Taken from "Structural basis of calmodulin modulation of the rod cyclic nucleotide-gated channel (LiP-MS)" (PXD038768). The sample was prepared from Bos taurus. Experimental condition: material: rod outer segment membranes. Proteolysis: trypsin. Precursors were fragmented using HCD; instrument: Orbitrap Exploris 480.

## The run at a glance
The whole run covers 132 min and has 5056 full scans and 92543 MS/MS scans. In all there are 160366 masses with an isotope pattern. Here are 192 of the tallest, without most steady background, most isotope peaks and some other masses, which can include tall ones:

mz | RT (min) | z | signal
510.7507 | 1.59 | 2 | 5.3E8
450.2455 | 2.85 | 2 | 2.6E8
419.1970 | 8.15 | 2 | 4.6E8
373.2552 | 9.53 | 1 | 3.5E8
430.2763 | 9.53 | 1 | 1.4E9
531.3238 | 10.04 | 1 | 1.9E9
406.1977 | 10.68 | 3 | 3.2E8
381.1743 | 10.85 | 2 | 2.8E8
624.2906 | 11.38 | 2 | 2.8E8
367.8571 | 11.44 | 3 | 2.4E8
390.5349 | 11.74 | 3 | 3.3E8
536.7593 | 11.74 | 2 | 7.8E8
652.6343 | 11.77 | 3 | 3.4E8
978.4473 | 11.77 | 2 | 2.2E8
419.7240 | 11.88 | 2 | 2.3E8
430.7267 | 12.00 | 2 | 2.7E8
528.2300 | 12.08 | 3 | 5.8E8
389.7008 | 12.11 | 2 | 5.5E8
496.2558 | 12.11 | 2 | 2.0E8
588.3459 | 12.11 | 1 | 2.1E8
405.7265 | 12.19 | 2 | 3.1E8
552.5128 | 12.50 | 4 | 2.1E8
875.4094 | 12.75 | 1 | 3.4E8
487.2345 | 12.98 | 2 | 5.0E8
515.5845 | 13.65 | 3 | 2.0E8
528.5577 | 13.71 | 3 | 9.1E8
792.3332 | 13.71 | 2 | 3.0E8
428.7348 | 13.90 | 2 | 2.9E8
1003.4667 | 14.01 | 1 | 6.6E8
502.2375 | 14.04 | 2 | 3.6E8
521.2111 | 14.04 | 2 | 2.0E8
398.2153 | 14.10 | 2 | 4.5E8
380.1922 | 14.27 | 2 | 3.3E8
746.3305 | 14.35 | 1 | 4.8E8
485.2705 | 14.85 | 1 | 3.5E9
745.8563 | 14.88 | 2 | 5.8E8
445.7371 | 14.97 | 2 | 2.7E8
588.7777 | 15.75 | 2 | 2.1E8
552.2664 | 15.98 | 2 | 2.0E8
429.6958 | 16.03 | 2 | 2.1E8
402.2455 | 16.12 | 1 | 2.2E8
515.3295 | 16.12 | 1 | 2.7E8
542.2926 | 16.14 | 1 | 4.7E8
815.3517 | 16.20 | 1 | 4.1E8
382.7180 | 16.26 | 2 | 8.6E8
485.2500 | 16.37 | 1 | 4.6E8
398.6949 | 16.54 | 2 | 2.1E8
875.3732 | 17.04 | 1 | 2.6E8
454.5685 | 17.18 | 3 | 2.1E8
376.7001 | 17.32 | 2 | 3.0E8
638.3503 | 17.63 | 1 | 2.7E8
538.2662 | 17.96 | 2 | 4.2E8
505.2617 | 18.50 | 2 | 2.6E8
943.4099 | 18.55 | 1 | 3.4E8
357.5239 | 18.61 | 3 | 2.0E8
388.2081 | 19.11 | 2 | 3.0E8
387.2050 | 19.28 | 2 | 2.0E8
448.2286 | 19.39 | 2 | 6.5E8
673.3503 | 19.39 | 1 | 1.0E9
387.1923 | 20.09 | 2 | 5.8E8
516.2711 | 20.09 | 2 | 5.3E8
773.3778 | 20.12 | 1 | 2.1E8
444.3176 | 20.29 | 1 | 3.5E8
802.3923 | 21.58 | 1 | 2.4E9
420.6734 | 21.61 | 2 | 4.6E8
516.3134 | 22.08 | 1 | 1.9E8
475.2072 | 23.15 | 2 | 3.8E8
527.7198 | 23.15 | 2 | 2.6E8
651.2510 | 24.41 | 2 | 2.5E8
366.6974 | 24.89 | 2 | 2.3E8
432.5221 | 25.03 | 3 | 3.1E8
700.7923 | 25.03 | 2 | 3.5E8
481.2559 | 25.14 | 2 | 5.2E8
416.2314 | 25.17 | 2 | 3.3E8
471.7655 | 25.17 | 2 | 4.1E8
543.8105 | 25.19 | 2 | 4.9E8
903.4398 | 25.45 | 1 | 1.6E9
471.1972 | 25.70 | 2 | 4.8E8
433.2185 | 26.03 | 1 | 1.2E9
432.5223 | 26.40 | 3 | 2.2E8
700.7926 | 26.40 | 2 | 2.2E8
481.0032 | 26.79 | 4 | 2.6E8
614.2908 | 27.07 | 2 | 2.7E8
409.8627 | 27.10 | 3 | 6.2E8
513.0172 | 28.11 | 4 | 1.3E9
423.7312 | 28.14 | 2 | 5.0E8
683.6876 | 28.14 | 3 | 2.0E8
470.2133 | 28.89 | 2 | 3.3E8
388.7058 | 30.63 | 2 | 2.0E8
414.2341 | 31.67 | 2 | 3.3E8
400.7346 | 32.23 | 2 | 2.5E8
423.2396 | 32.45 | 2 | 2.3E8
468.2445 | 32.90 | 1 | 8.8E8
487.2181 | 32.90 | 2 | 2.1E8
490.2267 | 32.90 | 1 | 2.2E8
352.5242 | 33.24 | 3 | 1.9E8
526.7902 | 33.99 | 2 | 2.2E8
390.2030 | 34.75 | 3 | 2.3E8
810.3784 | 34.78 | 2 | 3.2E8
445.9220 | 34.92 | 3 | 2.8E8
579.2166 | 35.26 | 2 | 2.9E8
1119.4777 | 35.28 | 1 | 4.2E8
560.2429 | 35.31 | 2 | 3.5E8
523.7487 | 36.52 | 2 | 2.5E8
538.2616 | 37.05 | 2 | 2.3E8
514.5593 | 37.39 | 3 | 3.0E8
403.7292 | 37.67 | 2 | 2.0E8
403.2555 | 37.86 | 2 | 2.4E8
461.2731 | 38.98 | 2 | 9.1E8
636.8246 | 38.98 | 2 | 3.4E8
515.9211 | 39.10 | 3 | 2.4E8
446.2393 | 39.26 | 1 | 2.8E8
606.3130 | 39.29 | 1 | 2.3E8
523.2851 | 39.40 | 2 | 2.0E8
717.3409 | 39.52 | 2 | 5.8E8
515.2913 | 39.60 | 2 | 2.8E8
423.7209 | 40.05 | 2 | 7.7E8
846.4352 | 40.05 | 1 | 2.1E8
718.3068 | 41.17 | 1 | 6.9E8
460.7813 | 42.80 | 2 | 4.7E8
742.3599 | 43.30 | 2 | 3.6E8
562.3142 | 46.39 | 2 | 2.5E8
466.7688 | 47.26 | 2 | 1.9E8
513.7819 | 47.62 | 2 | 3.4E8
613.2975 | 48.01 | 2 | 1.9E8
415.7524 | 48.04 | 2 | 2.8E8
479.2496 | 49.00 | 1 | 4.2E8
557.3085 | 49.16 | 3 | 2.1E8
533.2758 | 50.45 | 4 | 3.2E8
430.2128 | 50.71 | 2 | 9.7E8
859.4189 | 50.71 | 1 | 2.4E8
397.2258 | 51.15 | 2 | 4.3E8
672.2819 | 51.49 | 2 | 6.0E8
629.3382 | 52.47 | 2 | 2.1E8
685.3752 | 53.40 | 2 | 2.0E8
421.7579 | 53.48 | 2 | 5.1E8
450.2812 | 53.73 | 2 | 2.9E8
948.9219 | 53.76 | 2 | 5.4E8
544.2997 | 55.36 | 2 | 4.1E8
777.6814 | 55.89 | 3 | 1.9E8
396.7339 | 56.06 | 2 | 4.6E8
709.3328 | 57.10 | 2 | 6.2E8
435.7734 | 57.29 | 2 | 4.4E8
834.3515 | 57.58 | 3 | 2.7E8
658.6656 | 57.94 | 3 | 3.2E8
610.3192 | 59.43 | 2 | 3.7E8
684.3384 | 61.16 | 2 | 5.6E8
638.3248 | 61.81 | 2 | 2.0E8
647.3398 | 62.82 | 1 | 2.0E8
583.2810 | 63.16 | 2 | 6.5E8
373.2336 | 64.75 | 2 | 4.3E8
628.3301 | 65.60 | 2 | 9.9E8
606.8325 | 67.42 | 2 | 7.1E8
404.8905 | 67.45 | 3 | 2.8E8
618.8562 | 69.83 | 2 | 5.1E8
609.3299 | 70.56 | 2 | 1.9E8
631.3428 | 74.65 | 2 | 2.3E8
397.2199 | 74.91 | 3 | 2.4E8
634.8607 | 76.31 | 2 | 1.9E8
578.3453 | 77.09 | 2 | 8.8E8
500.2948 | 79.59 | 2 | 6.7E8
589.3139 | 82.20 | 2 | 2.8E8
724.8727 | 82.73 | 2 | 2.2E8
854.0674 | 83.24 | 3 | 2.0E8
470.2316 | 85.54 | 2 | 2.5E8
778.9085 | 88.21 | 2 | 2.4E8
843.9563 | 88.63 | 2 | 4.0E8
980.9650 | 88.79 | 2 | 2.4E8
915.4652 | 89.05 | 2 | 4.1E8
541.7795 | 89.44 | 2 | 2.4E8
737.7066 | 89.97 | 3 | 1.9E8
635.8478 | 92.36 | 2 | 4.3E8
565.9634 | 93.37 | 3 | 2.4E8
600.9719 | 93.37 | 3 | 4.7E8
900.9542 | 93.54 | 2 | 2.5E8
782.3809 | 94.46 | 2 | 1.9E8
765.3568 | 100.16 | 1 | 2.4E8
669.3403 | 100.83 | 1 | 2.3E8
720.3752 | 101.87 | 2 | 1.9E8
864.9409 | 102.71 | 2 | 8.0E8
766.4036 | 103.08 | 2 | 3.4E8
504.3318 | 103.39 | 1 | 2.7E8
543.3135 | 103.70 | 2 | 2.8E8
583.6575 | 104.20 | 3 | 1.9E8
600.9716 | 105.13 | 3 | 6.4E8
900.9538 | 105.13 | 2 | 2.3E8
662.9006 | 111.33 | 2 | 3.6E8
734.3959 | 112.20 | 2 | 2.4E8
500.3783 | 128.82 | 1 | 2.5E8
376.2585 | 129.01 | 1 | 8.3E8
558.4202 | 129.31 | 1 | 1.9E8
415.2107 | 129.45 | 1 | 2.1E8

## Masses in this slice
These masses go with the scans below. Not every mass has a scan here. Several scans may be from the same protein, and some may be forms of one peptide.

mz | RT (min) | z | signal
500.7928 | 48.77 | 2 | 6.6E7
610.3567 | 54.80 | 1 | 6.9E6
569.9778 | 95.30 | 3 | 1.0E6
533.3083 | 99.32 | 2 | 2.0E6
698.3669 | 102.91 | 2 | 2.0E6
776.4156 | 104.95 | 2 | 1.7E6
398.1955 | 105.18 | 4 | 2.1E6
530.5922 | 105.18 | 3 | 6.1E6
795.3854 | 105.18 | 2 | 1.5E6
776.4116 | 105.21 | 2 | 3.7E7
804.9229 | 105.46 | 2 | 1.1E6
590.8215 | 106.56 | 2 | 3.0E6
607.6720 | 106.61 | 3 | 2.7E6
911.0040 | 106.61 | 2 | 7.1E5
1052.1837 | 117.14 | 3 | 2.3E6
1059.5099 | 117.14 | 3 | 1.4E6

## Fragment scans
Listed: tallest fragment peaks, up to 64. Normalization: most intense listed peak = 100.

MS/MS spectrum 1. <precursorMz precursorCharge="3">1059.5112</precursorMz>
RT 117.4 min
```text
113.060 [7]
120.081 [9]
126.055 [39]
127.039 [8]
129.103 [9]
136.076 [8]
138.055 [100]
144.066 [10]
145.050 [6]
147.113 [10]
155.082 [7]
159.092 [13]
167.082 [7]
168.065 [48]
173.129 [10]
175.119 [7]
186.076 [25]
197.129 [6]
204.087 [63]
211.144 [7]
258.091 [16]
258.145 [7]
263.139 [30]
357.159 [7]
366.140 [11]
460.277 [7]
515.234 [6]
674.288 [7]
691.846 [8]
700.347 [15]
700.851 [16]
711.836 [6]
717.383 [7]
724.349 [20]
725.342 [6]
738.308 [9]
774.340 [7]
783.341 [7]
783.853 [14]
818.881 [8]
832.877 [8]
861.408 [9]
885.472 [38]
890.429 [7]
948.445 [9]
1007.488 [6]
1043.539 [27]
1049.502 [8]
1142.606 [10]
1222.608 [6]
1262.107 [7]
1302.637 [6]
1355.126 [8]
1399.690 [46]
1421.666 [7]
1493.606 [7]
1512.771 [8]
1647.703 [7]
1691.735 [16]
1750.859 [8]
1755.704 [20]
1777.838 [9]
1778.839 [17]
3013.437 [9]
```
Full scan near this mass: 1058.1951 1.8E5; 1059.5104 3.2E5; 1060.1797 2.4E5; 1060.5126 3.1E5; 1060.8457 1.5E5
What each peak is: y1 +K at 147.11, y4 +ALE at 460.28, y6 +EQ at 717.38, y8 +PA at 885.47, y10 +GT at 1043.54, y11 +V at 1142.61, y12 +C(cam) at 1302.64, y13 +P at 1399.69, y13 2+ at 700.35, y14 +L at 1512.77, y26 2+ at 1355.13, b3 +SLG at 258.15, b10 at 948.45, b18 at 1777.84, y1-H2O at 129.10, a2 at 173.13, int(PC(cam)V) at 357.16, imm(W) at 159.09, y13 2+ isotope at 700.85, b18 isotope at 1778.84
Candidates, best first:
1. SLGPLGEGSQTWEGSGVLPC(cam)VGTPAEQALEK with a sodium ion in place of a proton (+21.982 Da) (unlocalised) - 0.40
From: Retinol-binding protein 3 (RBP3, P12661), if the peptide is right

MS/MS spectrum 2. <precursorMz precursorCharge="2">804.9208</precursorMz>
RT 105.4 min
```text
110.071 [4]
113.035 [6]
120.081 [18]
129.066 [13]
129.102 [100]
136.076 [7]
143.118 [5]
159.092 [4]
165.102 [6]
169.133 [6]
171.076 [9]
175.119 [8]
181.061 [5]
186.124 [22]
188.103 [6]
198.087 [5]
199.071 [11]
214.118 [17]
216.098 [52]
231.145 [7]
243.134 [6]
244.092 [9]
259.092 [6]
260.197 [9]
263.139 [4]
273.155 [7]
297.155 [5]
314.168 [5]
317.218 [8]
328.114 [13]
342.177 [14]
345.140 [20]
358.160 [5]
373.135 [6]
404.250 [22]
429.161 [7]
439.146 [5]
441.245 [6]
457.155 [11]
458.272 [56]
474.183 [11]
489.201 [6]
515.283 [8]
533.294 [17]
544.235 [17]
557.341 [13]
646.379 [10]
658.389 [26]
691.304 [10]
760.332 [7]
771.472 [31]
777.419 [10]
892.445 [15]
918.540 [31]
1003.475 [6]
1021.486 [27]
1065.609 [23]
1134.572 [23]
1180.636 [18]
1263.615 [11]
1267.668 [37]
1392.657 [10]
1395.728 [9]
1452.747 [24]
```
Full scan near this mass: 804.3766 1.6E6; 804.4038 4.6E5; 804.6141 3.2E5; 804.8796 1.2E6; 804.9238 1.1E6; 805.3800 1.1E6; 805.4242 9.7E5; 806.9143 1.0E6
What each peak is: y1 +R at 175.12, y4 +PVS at 458.27, y5 +V at 557.34, y6 +T at 658.39, y7 +L at 771.47, y8 +F at 918.54, y9 +F at 1065.61, y10 +D at 1180.64, y11 +S at 1267.67, y12 +Q at 1395.73, y13 +G at 1452.75, b2 +(cam)-VG at 214.12, b3 +Q at 342.18, b5 +SD at 544.24, b6 +F at 691.30, y4-NH3 at 441.25, a1 at 129.10, a2 at 186.12, int(QS-CO) at 188.10, int(QS-H2O) at 198.09, int(QS) at 216.10, imm(F) at 120.08
Candidates, best first:
1. (cam)-VGQSDFFLTVPVSR - 0.90
From: Retinol-binding protein 3 (RBP3, P12661)

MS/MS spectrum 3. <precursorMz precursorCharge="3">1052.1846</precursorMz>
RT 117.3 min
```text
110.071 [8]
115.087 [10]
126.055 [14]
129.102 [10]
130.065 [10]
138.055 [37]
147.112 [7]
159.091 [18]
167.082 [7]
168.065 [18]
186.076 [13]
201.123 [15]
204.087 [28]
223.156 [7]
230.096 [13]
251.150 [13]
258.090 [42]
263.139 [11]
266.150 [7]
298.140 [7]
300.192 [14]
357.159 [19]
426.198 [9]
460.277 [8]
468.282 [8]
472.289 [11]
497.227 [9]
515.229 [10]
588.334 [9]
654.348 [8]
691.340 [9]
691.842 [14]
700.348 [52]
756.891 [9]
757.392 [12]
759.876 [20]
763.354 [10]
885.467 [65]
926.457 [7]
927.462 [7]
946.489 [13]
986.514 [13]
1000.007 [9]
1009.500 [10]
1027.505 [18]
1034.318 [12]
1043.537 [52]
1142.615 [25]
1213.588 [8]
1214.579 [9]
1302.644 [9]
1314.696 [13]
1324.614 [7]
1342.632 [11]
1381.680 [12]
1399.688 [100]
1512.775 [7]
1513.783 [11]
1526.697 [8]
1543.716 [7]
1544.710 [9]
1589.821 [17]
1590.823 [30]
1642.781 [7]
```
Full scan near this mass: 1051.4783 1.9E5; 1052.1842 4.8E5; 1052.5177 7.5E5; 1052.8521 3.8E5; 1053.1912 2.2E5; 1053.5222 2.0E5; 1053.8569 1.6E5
What each peak is: y1 +K at 147.11, y4 +ALE at 460.28, y5 +Q at 588.33, y8 +PAE at 885.47, y9 +T at 986.51, y10 +G at 1043.54, y11 +V at 1142.62, y12 +C(cam) at 1302.64, y13 +P at 1399.69, y13 2+ at 700.35, y14 +L at 1512.78, y14 2+ at 756.89, b2 +SL at 201.12, b5 +GPL at 468.28, b7 +GE at 654.35, b10 +GSQ at 926.46, b11 +T at 1027.51, b12 +W at 1213.59, b13 +E at 1342.63, b16 +GSG at 1543.72, b17 +V at 1642.78, y1-H2O at 129.10, y13-H2O at 1381.68, y13-H2O 2+ at 691.34, y13-NH3 2+ at 691.84, b11-H2O at 1009.50, b13-H2O at 1324.61, int(PC(cam)-CO) at 230.10, int(PC(cam)) at 258.09, int(PAE) at 298.14, int(PC(cam)V) at 357.16, int(PAEQ) at 426.20, int(PC(cam)VGT) at 515.23, imm(W) at 159.09, y14 2+ isotope at 757.39, b10 isotope at 927.46, y14 isotope at 1513.78, b16 isotope at 1544.71
Candidates, best first:
1. SLGPLGEGSQTWEGSGVLPC(cam)VGTPAEQALEK - 0.99
From: Retinol-binding protein 3 (RBP3, P12661)

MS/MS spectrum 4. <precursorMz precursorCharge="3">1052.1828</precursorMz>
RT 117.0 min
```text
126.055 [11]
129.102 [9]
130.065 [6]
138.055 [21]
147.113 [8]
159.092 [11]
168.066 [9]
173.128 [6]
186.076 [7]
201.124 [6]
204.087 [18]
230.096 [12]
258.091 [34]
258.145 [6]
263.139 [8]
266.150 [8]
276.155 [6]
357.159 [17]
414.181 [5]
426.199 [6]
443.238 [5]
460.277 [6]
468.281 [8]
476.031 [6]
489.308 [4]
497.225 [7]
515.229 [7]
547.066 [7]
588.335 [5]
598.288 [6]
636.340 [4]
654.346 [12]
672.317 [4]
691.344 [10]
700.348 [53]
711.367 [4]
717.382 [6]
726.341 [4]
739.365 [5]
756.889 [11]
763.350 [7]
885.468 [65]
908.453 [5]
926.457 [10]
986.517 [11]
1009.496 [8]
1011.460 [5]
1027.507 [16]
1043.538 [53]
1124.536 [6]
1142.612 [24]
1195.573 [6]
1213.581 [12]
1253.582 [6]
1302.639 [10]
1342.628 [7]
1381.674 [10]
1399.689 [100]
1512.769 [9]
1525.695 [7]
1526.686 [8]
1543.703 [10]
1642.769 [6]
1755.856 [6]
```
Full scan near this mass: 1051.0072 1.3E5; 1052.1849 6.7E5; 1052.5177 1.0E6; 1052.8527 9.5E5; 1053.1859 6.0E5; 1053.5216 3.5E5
Same precursor as scan 3 and at about the same time. The peaks in common include that scan's y9, y10, y11, y12, y13, y13 2+, y14 and y14 2+.
What each peak is: y1 +K at 147.11, y2 +E at 276.16, y4 +AL at 460.28, y5 +Q at 588.34, y6 +E at 717.38, y8 +PA at 885.47, y8 2+ at 443.24, y9 +T at 986.52, y10 +G at 1043.54, y11 +V at 1142.61, y12 +C(cam) at 1302.64, y13 +P at 1399.69, y13 2+ at 700.35, y14 +L at 1512.77, y14 2+ at 756.89, b2 +SL at 201.12, b3 +G at 258.15, b5 +PL at 468.28, b7 +GE at 654.35, b8 +G at 711.37, b10 +SQ at 926.46, b11 +T at 1027.51, b12 +W at 1213.58, b13 +E at 1342.63, b16 +GSG at 1543.70, b17 +V at 1642.77, b18 +L at 1755.86, y1-H2O at 129.10, y13-H2O at 1381.67, y13-H2O 2+ at 691.34, b7-H2O at 636.34, b10-H2O at 908.45, b11-H2O at 1009.50, b12-H2O at 1195.57, b16-H2O at 1525.70, b16-NH3 at 1526.69, a2 at 173.13, int(PC(cam)-CO) at 230.10, int(PC(cam)) at 258.09, int(PC(cam)V) at 357.16, int(PC(cam)VG) at 414.18, int(PAEQ) at 426.20, int(PC(cam)VGT) at 515.23, imm(W) at 159.09
Candidates, best first:
1. SLGPLGEGSQTWEGSGVLPC(cam)VGTPAEQALEK - 0.99
From: Retinol-binding protein 3 (RBP3, P12661)

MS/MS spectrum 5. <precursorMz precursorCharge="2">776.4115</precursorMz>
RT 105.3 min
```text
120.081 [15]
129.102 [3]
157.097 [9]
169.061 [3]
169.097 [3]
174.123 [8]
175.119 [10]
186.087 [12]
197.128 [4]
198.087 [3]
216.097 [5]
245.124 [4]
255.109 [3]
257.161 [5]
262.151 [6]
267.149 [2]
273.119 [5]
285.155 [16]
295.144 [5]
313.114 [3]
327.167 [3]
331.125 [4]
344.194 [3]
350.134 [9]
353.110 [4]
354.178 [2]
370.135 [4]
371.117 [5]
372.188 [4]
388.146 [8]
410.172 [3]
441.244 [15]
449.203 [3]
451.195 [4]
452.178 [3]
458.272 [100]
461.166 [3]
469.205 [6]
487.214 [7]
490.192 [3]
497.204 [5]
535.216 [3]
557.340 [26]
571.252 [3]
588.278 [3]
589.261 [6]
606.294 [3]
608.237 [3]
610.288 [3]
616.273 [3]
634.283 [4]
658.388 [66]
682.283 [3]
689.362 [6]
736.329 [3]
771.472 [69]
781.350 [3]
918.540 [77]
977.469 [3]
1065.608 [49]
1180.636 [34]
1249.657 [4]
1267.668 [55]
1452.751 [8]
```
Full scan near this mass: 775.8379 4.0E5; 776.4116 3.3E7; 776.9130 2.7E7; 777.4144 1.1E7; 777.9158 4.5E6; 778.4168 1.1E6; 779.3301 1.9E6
Relative to scan 2, the neutral mass is about 57.02 Da lighter. The peaks in common include that scan's y5, y6, y7, y8, y9, y10, y11 and y13. Moved by the same mass: that scan's b2 to 157.10, b3 to 285.16, b5 to 487.21, b6 to 634.28.
What each peak is: y1 +R at 175.12, y2 +S at 262.15, y4 +PV at 458.27, y5 +V at 557.34, y6 +T at 658.39, y7 +L at 771.47, y8 +F at 918.54, y9 +F at 1065.61, y10 +D at 1180.64, y11 +S at 1267.67, y13 +GQ at 1452.75, b2 +VG at 157.10, b3 +Q at 285.16, b4 +S at 372.19, b5 +D at 487.21, b6 +F at 634.28, b7 +F at 781.35, y2-NH3 at 245.12, y3-NH3 at 344.19, y4-NH3 at 441.24, y11-H2O at 1249.66, y12-H2O 2+ at 689.36, b4-H2O at 354.18, b5-H2O at 469.21, b6-H2O at 616.27, b9-H2O at 977.47, a2 at 129.10, a3 at 257.16, int(GQ) at 186.09, int(VP) at 197.13, int(QS-H2O) at 198.09, int(QS) at 216.10, int(GQS-H2O) at 255.11, int(FF-CO) at 267.15, int(GQS) at 273.12, int(FF) at 295.14, int(QSD-H2O) at 313.11, int(QSD) at 331.13, int(SDF) at 350.13, int(GQSD) at 388.15, int(DFF) at 410.17, int(SDFF) at 497.20, imm(F) at 120.08
Candidates, best first:
1. VGQSDFFLTVPVSR - 0.99
From: Retinol-binding protein 3 (RBP3, P12661)

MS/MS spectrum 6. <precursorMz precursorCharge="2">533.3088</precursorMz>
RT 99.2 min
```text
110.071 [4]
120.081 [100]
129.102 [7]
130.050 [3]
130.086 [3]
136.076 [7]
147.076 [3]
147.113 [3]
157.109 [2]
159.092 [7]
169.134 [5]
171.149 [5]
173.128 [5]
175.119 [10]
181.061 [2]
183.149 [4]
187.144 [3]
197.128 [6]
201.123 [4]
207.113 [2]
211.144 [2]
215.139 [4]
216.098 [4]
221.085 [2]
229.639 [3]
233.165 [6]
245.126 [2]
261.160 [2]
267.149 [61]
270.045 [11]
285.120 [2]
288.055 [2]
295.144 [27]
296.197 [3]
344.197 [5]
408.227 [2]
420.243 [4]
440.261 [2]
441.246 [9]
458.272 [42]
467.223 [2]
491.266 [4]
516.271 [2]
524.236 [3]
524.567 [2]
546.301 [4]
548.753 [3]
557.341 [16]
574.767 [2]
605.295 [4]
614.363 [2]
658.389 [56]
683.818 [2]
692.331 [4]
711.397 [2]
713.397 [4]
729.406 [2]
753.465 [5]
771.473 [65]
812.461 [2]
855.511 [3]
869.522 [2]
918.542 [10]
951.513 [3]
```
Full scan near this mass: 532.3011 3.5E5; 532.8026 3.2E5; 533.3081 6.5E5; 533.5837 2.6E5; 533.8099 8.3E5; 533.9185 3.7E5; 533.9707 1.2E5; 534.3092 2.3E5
Compared with scan 5, this peptide measures about 486.21 Da lighter. Recurring here: that scan's y1, y4, y5, y6, y7 and y8. Shifted by that mass: that scan's b7 to 295.14 (b2 here).
What each peak is: y1 +R at 175.12, y4 +PVS at 458.27, y4 2+ at 229.64, y5 +V at 557.34, y6 +T at 658.39, y7 +L at 771.47, y8 +F at 918.54, b2 +FF at 295.14, b3 +L at 408.23, y1-H2O at 157.11, y2-NH3 at 245.13, y3-NH3 at 344.20, y4-H2O at 440.26, y4-NH3 at 441.25, y7-H2O at 753.47, b4-H2O at 491.27, a2 at 267.15, int(VP-CO) at 169.13, int(TV-CO) at 173.13, int(LT-CO) at 187.14, int(VP) at 197.13, int(TV) at 201.12, int(LT) at 215.14, int(FL-CO) at 233.17, int(FL) at 261.16, int(VPV) at 296.20, imm(F) at 120.08
Candidates, best first:
1. FFLTVPVSR - 0.99
From: Retinol-binding protein 3 (RBP3, P12661)

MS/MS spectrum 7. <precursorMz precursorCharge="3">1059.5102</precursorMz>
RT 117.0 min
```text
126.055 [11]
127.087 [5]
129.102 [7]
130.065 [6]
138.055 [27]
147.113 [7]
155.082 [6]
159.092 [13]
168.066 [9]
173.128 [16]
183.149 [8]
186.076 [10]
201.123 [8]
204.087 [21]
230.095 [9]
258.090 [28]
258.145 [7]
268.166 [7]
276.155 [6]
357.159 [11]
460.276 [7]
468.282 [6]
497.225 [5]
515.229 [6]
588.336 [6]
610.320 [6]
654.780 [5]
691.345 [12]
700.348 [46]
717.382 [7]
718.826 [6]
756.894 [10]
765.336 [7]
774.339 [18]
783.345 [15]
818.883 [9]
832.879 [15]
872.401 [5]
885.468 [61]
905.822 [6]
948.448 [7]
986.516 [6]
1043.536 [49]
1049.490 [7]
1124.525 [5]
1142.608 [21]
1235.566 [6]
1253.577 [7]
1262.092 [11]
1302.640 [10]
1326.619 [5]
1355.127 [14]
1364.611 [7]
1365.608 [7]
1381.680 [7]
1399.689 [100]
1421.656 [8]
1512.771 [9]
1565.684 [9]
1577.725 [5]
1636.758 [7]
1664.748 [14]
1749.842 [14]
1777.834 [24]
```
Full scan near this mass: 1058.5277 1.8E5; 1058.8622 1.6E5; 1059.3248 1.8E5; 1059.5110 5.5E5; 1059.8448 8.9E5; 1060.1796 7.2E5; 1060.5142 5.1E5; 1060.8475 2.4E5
What each peak is: nothing assigned
Candidates, best first: no confident match

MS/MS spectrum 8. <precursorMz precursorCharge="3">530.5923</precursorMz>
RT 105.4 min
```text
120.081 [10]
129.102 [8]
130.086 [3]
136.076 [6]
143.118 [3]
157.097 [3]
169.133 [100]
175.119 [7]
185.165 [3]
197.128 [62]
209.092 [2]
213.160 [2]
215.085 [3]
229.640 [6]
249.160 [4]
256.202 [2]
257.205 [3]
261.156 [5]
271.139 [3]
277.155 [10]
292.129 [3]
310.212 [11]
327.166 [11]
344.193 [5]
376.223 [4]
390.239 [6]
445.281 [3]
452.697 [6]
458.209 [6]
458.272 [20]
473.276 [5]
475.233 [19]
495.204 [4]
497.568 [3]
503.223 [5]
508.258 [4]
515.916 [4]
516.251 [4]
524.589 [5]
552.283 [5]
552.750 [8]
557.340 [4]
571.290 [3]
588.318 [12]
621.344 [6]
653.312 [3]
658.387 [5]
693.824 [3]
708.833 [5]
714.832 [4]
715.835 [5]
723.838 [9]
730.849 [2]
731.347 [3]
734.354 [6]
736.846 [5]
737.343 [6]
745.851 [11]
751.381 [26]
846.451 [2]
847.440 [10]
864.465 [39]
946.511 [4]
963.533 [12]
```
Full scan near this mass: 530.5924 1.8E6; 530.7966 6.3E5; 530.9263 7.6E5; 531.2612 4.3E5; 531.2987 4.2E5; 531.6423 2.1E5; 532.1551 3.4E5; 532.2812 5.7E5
Compared with scan 2, this peptide measures about 19.07 Da lighter. Shared peaks include scan 2's y1, y4, y5 and y6.
What each peak is: y1 +R at 175.12, y4 +PVS at 458.27, y4 2+ at 229.64, y5 +V at 557.34, y6 +T at 658.39, y11 2+ at 653.31, y13 2+ +GQ at 745.85, y13 3+ at 497.57, b2 +VG at 157.10, y3-NH3 at 344.19, y12-NH3 2+ at 708.83, y13-H2O 2+ at 736.85, y13-NH3 2+ at 737.34, a2 at 129.10, p-H2O 3+ at 524.59, imm(F) at 120.08
Candidates, best first:
1. VGQSDFFLTVPVSR plus a calcium ion in place of two protons (+37.947 Da), site not determined - 0.90
From: Retinol-binding protein 3 (RBP3, P12661)

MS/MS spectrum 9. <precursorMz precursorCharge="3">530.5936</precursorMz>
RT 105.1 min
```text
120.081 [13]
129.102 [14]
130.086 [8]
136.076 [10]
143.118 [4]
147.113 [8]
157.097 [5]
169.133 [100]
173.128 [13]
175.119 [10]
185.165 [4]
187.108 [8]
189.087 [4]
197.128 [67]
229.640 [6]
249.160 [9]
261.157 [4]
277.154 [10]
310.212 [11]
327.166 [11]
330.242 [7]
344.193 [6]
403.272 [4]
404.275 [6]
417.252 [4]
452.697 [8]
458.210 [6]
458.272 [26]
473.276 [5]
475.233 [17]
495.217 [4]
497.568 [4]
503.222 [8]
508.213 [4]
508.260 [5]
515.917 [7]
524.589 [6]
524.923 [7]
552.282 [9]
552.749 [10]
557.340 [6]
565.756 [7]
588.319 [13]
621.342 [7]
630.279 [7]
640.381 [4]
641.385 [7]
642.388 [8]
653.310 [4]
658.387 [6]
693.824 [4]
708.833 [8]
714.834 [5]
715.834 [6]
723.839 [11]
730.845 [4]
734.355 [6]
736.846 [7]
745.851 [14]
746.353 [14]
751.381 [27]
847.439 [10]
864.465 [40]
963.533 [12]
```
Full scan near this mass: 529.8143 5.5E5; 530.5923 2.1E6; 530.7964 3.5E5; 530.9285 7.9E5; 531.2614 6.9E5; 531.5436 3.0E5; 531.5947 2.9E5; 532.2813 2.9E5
The same precursor as scan 8 and at about the same time. The peaks in common include scan 8's y1, y4, y4 2+, y5, y6, y11 2+, y13 2+ and y13 3+.
What each peak is: y1 +R at 175.12, y4 +PVS at 458.27, y4 2+ at 229.64, y5 +V at 557.34, y6 +T at 658.39, y11 2+ at 653.31, y13 2+ +GQ at 745.85, y13 3+ at 497.57, b2 +VG at 157.10, y3-NH3 at 344.19, y6-H2O at 640.38, y12-NH3 2+ at 708.83, y13-H2O 2+ at 736.85, a2 at 129.10, p-H2O 3+ at 524.59, imm(F) at 120.08, p-H2O 3+ isotope at 524.92, y13 2+ isotope at 746.35
Candidates, best first:
1. VGQSDFFLTVPVSR, carrying a calcium ion in place of two protons (+37.947 Da) at an undetermined site - 0.90
From: Retinol-binding protein 3 (RBP3, P12661)

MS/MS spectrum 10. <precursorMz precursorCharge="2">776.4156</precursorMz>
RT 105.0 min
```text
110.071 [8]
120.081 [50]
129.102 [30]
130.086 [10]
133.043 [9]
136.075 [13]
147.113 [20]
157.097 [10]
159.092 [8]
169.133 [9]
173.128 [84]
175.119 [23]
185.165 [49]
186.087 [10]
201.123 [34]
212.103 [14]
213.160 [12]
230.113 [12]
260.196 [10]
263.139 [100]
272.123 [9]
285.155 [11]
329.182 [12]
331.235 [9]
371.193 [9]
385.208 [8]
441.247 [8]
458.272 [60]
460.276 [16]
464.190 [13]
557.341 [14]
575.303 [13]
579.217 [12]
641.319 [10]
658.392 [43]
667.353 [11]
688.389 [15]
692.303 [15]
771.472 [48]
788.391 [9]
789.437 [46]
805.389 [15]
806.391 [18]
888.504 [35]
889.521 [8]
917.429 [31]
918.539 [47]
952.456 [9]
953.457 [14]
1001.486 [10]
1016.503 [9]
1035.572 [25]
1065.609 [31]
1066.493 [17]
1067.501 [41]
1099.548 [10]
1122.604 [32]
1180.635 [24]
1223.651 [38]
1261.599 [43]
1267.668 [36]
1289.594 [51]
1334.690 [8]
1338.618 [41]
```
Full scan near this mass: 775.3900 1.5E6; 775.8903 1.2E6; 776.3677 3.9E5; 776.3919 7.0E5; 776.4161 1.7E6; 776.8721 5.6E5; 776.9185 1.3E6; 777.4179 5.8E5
The same precursor as scan 5 and at about the same time. Recurring here: scan 5's y4, y5, y6, y7, y8, y9, y10 and y11.
What each peak is: y1 +R at 175.12, y4 +PVS at 458.27, y5 +V at 557.34, y6 +T at 658.39, y7 +L at 771.47, y8 +F at 918.54, y9 +F at 1065.61, y10 +D at 1180.64, y11 +S at 1267.67, b2 +VG at 157.10, b3 +Q at 285.16, y4-NH3 at 441.25, a2 at 129.10, imm(F) at 120.08
Candidates, best first:
1. VGQSDFFLTVPVSR - 0.99
From: Retinol-binding protein 3 (RBP3, P12661)

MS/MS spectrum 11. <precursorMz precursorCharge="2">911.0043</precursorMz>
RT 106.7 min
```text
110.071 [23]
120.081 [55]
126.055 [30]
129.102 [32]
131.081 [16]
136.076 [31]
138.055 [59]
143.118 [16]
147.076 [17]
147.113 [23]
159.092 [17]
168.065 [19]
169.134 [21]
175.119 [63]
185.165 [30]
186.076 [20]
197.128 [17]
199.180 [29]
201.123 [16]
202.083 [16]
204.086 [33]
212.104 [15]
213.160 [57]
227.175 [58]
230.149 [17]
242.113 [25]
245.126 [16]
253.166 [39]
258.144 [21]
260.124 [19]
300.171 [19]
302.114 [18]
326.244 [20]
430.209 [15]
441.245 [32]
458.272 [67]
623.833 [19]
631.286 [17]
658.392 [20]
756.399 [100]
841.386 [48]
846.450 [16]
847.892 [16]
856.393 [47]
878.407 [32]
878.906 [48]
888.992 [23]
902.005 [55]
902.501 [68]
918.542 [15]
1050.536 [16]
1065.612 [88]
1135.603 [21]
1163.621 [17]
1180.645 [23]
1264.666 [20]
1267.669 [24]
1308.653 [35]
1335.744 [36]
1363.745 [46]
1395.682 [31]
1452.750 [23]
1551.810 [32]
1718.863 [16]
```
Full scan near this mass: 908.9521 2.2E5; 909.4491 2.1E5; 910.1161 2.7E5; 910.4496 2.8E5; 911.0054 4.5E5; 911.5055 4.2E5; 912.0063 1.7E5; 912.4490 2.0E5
Against scan 2, this peptide measures about 212.17 Da heavier. The peaks in common include scan 2's y1, y4, y6, y8, y9, y10, y11 and y13. Moved by the same mass: scan 2's b5 to 756.40 (b7 here).
What each peak is: y1 +R at 175.12, y4 +PVS at 458.27, y6 +TV at 658.39, y8 +FL at 918.54, y9 +F at 1065.61, y10 +D at 1180.65, y11 +S at 1267.67, y13 +GQ at 1452.75, y14 +V at 1551.81, b7 at 756.40, b9 +FF at 1050.54, b10 +L at 1163.62, b11 +T at 1264.67, b12 +V at 1363.75, y2-NH3 at 245.13, y4-NH3 at 441.25, b2-NH3 at 253.17, b11-H2O 2+ at 623.83, a12 at 1335.74, p-H2O 2+ at 902.01, p-NH3 2+ at 902.50, int(VP-CO) at 169.13, int(VP) at 197.13, int(TV) at 201.12, imm(F) at 120.08
Candidates, best first:
1. LRVGQSDFFLTVPVSR - 0.99
From: Retinol-binding protein 3 (RBP3, P12661)

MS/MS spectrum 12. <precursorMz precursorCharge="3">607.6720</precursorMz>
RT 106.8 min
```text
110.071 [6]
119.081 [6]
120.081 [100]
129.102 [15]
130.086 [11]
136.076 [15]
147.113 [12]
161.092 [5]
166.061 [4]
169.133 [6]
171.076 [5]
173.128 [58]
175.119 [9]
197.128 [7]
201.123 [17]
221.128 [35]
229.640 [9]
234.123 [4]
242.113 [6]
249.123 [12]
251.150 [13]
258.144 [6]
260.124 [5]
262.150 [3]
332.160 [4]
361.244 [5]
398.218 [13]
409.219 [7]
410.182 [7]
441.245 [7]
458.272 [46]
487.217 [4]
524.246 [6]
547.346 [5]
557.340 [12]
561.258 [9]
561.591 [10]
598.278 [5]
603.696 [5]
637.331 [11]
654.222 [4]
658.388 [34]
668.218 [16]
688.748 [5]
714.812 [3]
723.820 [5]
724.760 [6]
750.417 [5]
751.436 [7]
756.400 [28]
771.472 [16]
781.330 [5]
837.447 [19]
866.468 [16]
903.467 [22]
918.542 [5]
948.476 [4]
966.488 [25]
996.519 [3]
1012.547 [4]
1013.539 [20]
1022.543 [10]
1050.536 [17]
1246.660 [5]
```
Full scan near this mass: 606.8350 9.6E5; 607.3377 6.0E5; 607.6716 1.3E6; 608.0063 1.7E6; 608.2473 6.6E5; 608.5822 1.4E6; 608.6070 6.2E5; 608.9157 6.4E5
Same neutral mass as scan 11, at another charge and at about the same time. The peaks in common include scan 11's b7, b9, y1, y4, y6 and y8.
What each peak is: y1 +R at 175.12, y2 +S at 262.15, y4 +PV at 458.27, y4 2+ at 229.64, y5 +V at 557.34, y6 +T at 658.39, y7 +L at 771.47, y8 +F at 918.54, b7 at 756.40, b8 +F at 903.47, b9 +F at 1050.54, y4-NH3 at 441.25, y4-NH3 2+ at 221.13, b11-H2O at 1246.66, a9 at 1022.54, int(VP-CO) at 169.13, int(TV-CO) at 173.13, int(VP) at 197.13, int(TV) at 201.12, imm(F) at 120.08
Candidates, best first:
1. LRVGQSDFFLTVPVSR - 0.99
From: Retinol-binding protein 3 (RBP3, P12661)
Apparently also in the isolation window: TFESLLDFSR/2 at m/z 607.81, with b2 at 249.12, y3 at 409.22, y4 at 524.25, y5 at 637.33, y6 at 750.42, y7 at 837.45, y8 at 966.49

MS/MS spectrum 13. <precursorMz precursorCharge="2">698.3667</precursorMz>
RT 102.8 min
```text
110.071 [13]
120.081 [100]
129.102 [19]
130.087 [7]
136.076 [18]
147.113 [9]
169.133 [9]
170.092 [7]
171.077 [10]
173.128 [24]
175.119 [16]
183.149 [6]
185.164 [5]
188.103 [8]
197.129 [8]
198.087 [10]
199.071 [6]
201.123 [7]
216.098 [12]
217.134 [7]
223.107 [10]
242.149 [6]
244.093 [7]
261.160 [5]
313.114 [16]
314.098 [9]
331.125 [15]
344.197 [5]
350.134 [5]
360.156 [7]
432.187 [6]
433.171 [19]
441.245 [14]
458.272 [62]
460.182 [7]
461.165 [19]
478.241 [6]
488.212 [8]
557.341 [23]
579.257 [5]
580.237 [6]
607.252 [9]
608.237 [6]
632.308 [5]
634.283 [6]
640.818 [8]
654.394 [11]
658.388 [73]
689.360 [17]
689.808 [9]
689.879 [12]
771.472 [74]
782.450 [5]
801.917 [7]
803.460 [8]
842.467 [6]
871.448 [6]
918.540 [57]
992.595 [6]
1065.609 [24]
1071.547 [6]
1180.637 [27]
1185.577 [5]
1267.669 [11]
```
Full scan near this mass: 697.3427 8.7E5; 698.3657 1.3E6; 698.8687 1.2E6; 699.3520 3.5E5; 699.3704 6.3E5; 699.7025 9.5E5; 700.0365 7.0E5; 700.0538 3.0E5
Relative to scan 5, this peptide measures about 156.09 Da lighter. The peaks in common include scan 5's y4, y5, y6, y7, y8, y9, y10 and y11. Moved by the same mass: scan 5's b4 to 216.10 (b2 here), b5 to 331.13 (b3 here).
What each peak is: y1 +R at 175.12, y4 +PVS at 458.27, y5 +V at 557.34, y6 +T at 658.39, y7 +L at 771.47, y8 +F at 918.54, y9 +F at 1065.61, y10 +D at 1180.64, y11 +S at 1267.67, b2 +QS at 216.10, b3 +D at 331.13, y3-NH3 at 344.20, y4-NH3 at 441.25, b2-H2O at 198.09, b2-NH3 at 199.07, b3-H2O at 313.11, b3-NH3 at 314.10, b4-H2O at 460.18, b4-NH3 at 461.17, b5-H2O at 607.25, b5-NH3 at 608.24, a2 at 188.10, p-H2O 2+ at 689.36, int(VP-CO) at 169.13, int(TV-CO) at 173.13, int(VP) at 197.13, int(TV) at 201.12, int(FL) at 261.16, int(SDF) at 350.13, imm(F) at 120.08
Candidates, best first:
1. QSDFFLTVPVSR - 0.99
From: Retinol-binding protein 3 (RBP3, P12661)

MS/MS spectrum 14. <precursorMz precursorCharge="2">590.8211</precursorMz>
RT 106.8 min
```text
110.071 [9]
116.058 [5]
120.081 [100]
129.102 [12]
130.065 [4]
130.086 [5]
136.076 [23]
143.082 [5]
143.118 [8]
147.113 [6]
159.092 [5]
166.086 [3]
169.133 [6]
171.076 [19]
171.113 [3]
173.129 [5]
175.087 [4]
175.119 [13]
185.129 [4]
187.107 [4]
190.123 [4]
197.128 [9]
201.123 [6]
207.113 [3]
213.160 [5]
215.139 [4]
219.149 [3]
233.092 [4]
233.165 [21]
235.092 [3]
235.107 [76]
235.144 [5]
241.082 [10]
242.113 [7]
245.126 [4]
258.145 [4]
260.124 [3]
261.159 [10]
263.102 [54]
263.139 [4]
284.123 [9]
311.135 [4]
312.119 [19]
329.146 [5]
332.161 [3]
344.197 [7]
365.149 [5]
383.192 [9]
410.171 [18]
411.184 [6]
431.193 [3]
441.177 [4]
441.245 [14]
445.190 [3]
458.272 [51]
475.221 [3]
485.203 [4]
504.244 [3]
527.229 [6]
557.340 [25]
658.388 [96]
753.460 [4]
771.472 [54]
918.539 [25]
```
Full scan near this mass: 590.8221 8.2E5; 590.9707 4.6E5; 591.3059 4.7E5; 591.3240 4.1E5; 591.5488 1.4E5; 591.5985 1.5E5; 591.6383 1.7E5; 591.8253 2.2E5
Against scan 6, the neutral mass is about 115.02 Da heavier. The peaks in common include scan 6's y1, y4, y5, y6, y7 and y8. Moved by the same mass: scan 6's b2 to 410.17 (b3 here).
What each peak is: y1 +R at 175.12, y4 +PVS at 458.27, y5 +V at 557.34, y6 +T at 658.39, y7 +L at 771.47, y8 +F at 918.54, b2 +DF at 263.10, b3 +F at 410.17, y2-NH3 at 245.13, y4-NH3 at 441.25, y7-H2O at 753.46, a2 at 235.11, int(VP-CO) at 169.13, int(TV-CO) at 173.13, int(VS) at 187.11, int(VP) at 197.13, int(TV) at 201.12, int(LT) at 215.14, int(FL-CO) at 233.17, int(FL) at 261.16, imm(F) at 120.08
Candidates, best first:
1. DFFLTVPVSR - 0.99
From: Retinol-binding protein 3 (RBP3, P12661)

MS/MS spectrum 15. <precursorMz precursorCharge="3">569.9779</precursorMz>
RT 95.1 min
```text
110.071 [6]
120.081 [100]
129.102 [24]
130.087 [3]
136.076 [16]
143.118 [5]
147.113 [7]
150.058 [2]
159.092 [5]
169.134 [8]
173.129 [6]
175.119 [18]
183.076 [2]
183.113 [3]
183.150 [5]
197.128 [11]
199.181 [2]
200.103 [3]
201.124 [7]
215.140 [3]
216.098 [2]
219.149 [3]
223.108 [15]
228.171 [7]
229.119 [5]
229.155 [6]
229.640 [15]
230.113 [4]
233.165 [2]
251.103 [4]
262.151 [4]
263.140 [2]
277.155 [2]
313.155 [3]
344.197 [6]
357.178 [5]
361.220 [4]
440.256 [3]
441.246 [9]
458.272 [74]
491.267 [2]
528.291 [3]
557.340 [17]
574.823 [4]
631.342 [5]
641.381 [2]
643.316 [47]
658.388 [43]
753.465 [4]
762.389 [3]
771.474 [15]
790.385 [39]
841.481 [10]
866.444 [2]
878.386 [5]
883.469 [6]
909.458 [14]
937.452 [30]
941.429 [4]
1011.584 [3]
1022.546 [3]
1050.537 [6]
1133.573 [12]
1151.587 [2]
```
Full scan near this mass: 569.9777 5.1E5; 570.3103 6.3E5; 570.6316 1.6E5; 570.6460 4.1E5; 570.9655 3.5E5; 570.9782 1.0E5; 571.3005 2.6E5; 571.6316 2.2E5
Compared with scan 2, this peptide measures about 99.08 Da heavier. The peaks in common include scan 2's y1, y4, y5, y6 and y7. Shifted by that mass: scan 2's b5 to 643.32 (b6 here), b6 to 790.39 (b7 here).
What each peak is: y1 +R at 175.12, y2 +S at 262.15, y3 +V at 361.22, y4 +P at 458.27, y4 2+ at 229.64, y5 +V at 557.34, y6 +T at 658.39, y7 +L at 771.47, b5 at 528.29, b6 +D at 643.32, b7 +F at 790.39, b8 +F at 937.45, b9 +L at 1050.54, b10 +T at 1151.59, y3-NH3 at 344.20, y4-NH3 at 441.25, y7-H2O at 753.47, b2-NH3 2+ at 120.08, b6-H2O 2+ at 313.16, b10-H2O at 1133.57, a7 at 762.39, a8 at 909.46, a9 at 1022.55, int(VP-CO) at 169.13, int(TV-CO) at 173.13, int(TV-H2O) at 183.11, int(VP) at 197.13, int(TV) at 201.12, int(LT) at 215.14, int(QS) at 216.10
Candidates, best first:
1. RVGQSDFFLTVPVSR - 0.99
From: Retinol-binding protein 3 (RBP3, P12661)

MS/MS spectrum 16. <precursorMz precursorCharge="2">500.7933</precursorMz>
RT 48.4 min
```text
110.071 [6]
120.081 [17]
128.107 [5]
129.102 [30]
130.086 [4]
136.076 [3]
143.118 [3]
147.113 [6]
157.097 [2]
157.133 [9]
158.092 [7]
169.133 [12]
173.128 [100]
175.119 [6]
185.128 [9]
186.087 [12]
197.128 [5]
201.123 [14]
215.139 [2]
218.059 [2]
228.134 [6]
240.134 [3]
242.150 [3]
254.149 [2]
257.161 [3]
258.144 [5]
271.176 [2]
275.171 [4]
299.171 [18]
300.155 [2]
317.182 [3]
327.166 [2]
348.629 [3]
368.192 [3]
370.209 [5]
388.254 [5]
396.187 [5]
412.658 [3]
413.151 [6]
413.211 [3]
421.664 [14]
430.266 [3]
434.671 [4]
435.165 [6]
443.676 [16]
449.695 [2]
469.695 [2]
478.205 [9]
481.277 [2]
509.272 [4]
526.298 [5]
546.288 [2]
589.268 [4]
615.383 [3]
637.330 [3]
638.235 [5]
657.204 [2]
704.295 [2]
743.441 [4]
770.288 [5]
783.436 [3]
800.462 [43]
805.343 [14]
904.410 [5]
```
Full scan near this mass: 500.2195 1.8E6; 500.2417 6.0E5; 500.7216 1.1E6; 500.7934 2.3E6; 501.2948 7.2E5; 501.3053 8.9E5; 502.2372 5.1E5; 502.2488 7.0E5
What each peak is: y1 +K at 147.11, y2 +Q at 275.17, y3 +L at 388.25, y5 +LN at 615.38, y7 +GA at 743.44, y8 +G at 800.46, b2 +TV at 201.12, b3 +G at 258.14, y1-H2O at 129.10, y1-NH3 at 130.09, y2-H2O at 257.16, y8-NH3 at 783.44, b3-H2O at 240.13, b5-H2O at 368.19, b6-H2O at 481.28, a2 at 173.13, int(GGA) at 186.09, int(GAL) at 242.15, int(ALN) at 299.17
Candidates, best first:
1. TVGGALNLQK - 0.99
From: Retinol-binding protein 3 (RBP3, P12661)

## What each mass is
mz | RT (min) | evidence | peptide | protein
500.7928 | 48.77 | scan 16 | TVGGALNLQK | RBP3
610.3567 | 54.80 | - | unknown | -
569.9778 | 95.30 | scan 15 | RVGQSDFFLTVPVSR | RBP3
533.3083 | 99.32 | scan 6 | FFLTVPVSR | RBP3
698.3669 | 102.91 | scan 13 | QSDFFLTVPVSR | RBP3
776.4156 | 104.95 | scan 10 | VGQSDFFLTVPVSR | RBP3
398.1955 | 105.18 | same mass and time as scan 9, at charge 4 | VGQSDFFLTVPVSR, carrying a calcium ion in place of two protons (+37.947 Da) at an undetermined site | RBP3
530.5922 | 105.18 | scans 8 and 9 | VGQSDFFLTVPVSR with a calcium ion in place of two protons (+37.947 Da); the site is not settled | RBP3
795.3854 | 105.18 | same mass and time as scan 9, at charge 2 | VGQSDFFLTVPVSR and a calcium ion in place of two protons (+37.947 Da), position not fixed by the fragments | RBP3
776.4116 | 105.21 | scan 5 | VGQSDFFLTVPVSR | RBP3
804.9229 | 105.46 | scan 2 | (cam)-VGQSDFFLTVPVSR | RBP3
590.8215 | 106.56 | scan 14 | DFFLTVPVSR | RBP3
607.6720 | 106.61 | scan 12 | LRVGQSDFFLTVPVSR | RBP3
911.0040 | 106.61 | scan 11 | LRVGQSDFFLTVPVSR | RBP3
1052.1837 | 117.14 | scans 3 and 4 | SLGPLGEGSQTWEGSGVLPC(cam)VGTPAEQALEK | RBP3
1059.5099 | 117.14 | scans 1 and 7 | SLGPLGEGSQTWEGSGVLPC(cam)VGTPAEQALEK with a sodium ion in place of a proton (+21.982 Da) (unlocalised) (only a guess) | RBP3, if the peptide is right

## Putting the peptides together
- Scans 2, 3, 4, 5, 6, 8, 9, 10, 11, 12, 13, 14, 15 and 16: 8 peptides of Retinol-binding protein 3 (RBP3, P12661). These scans cover residues 259-315 of its 1286 residues. Scan 1 may belong here too.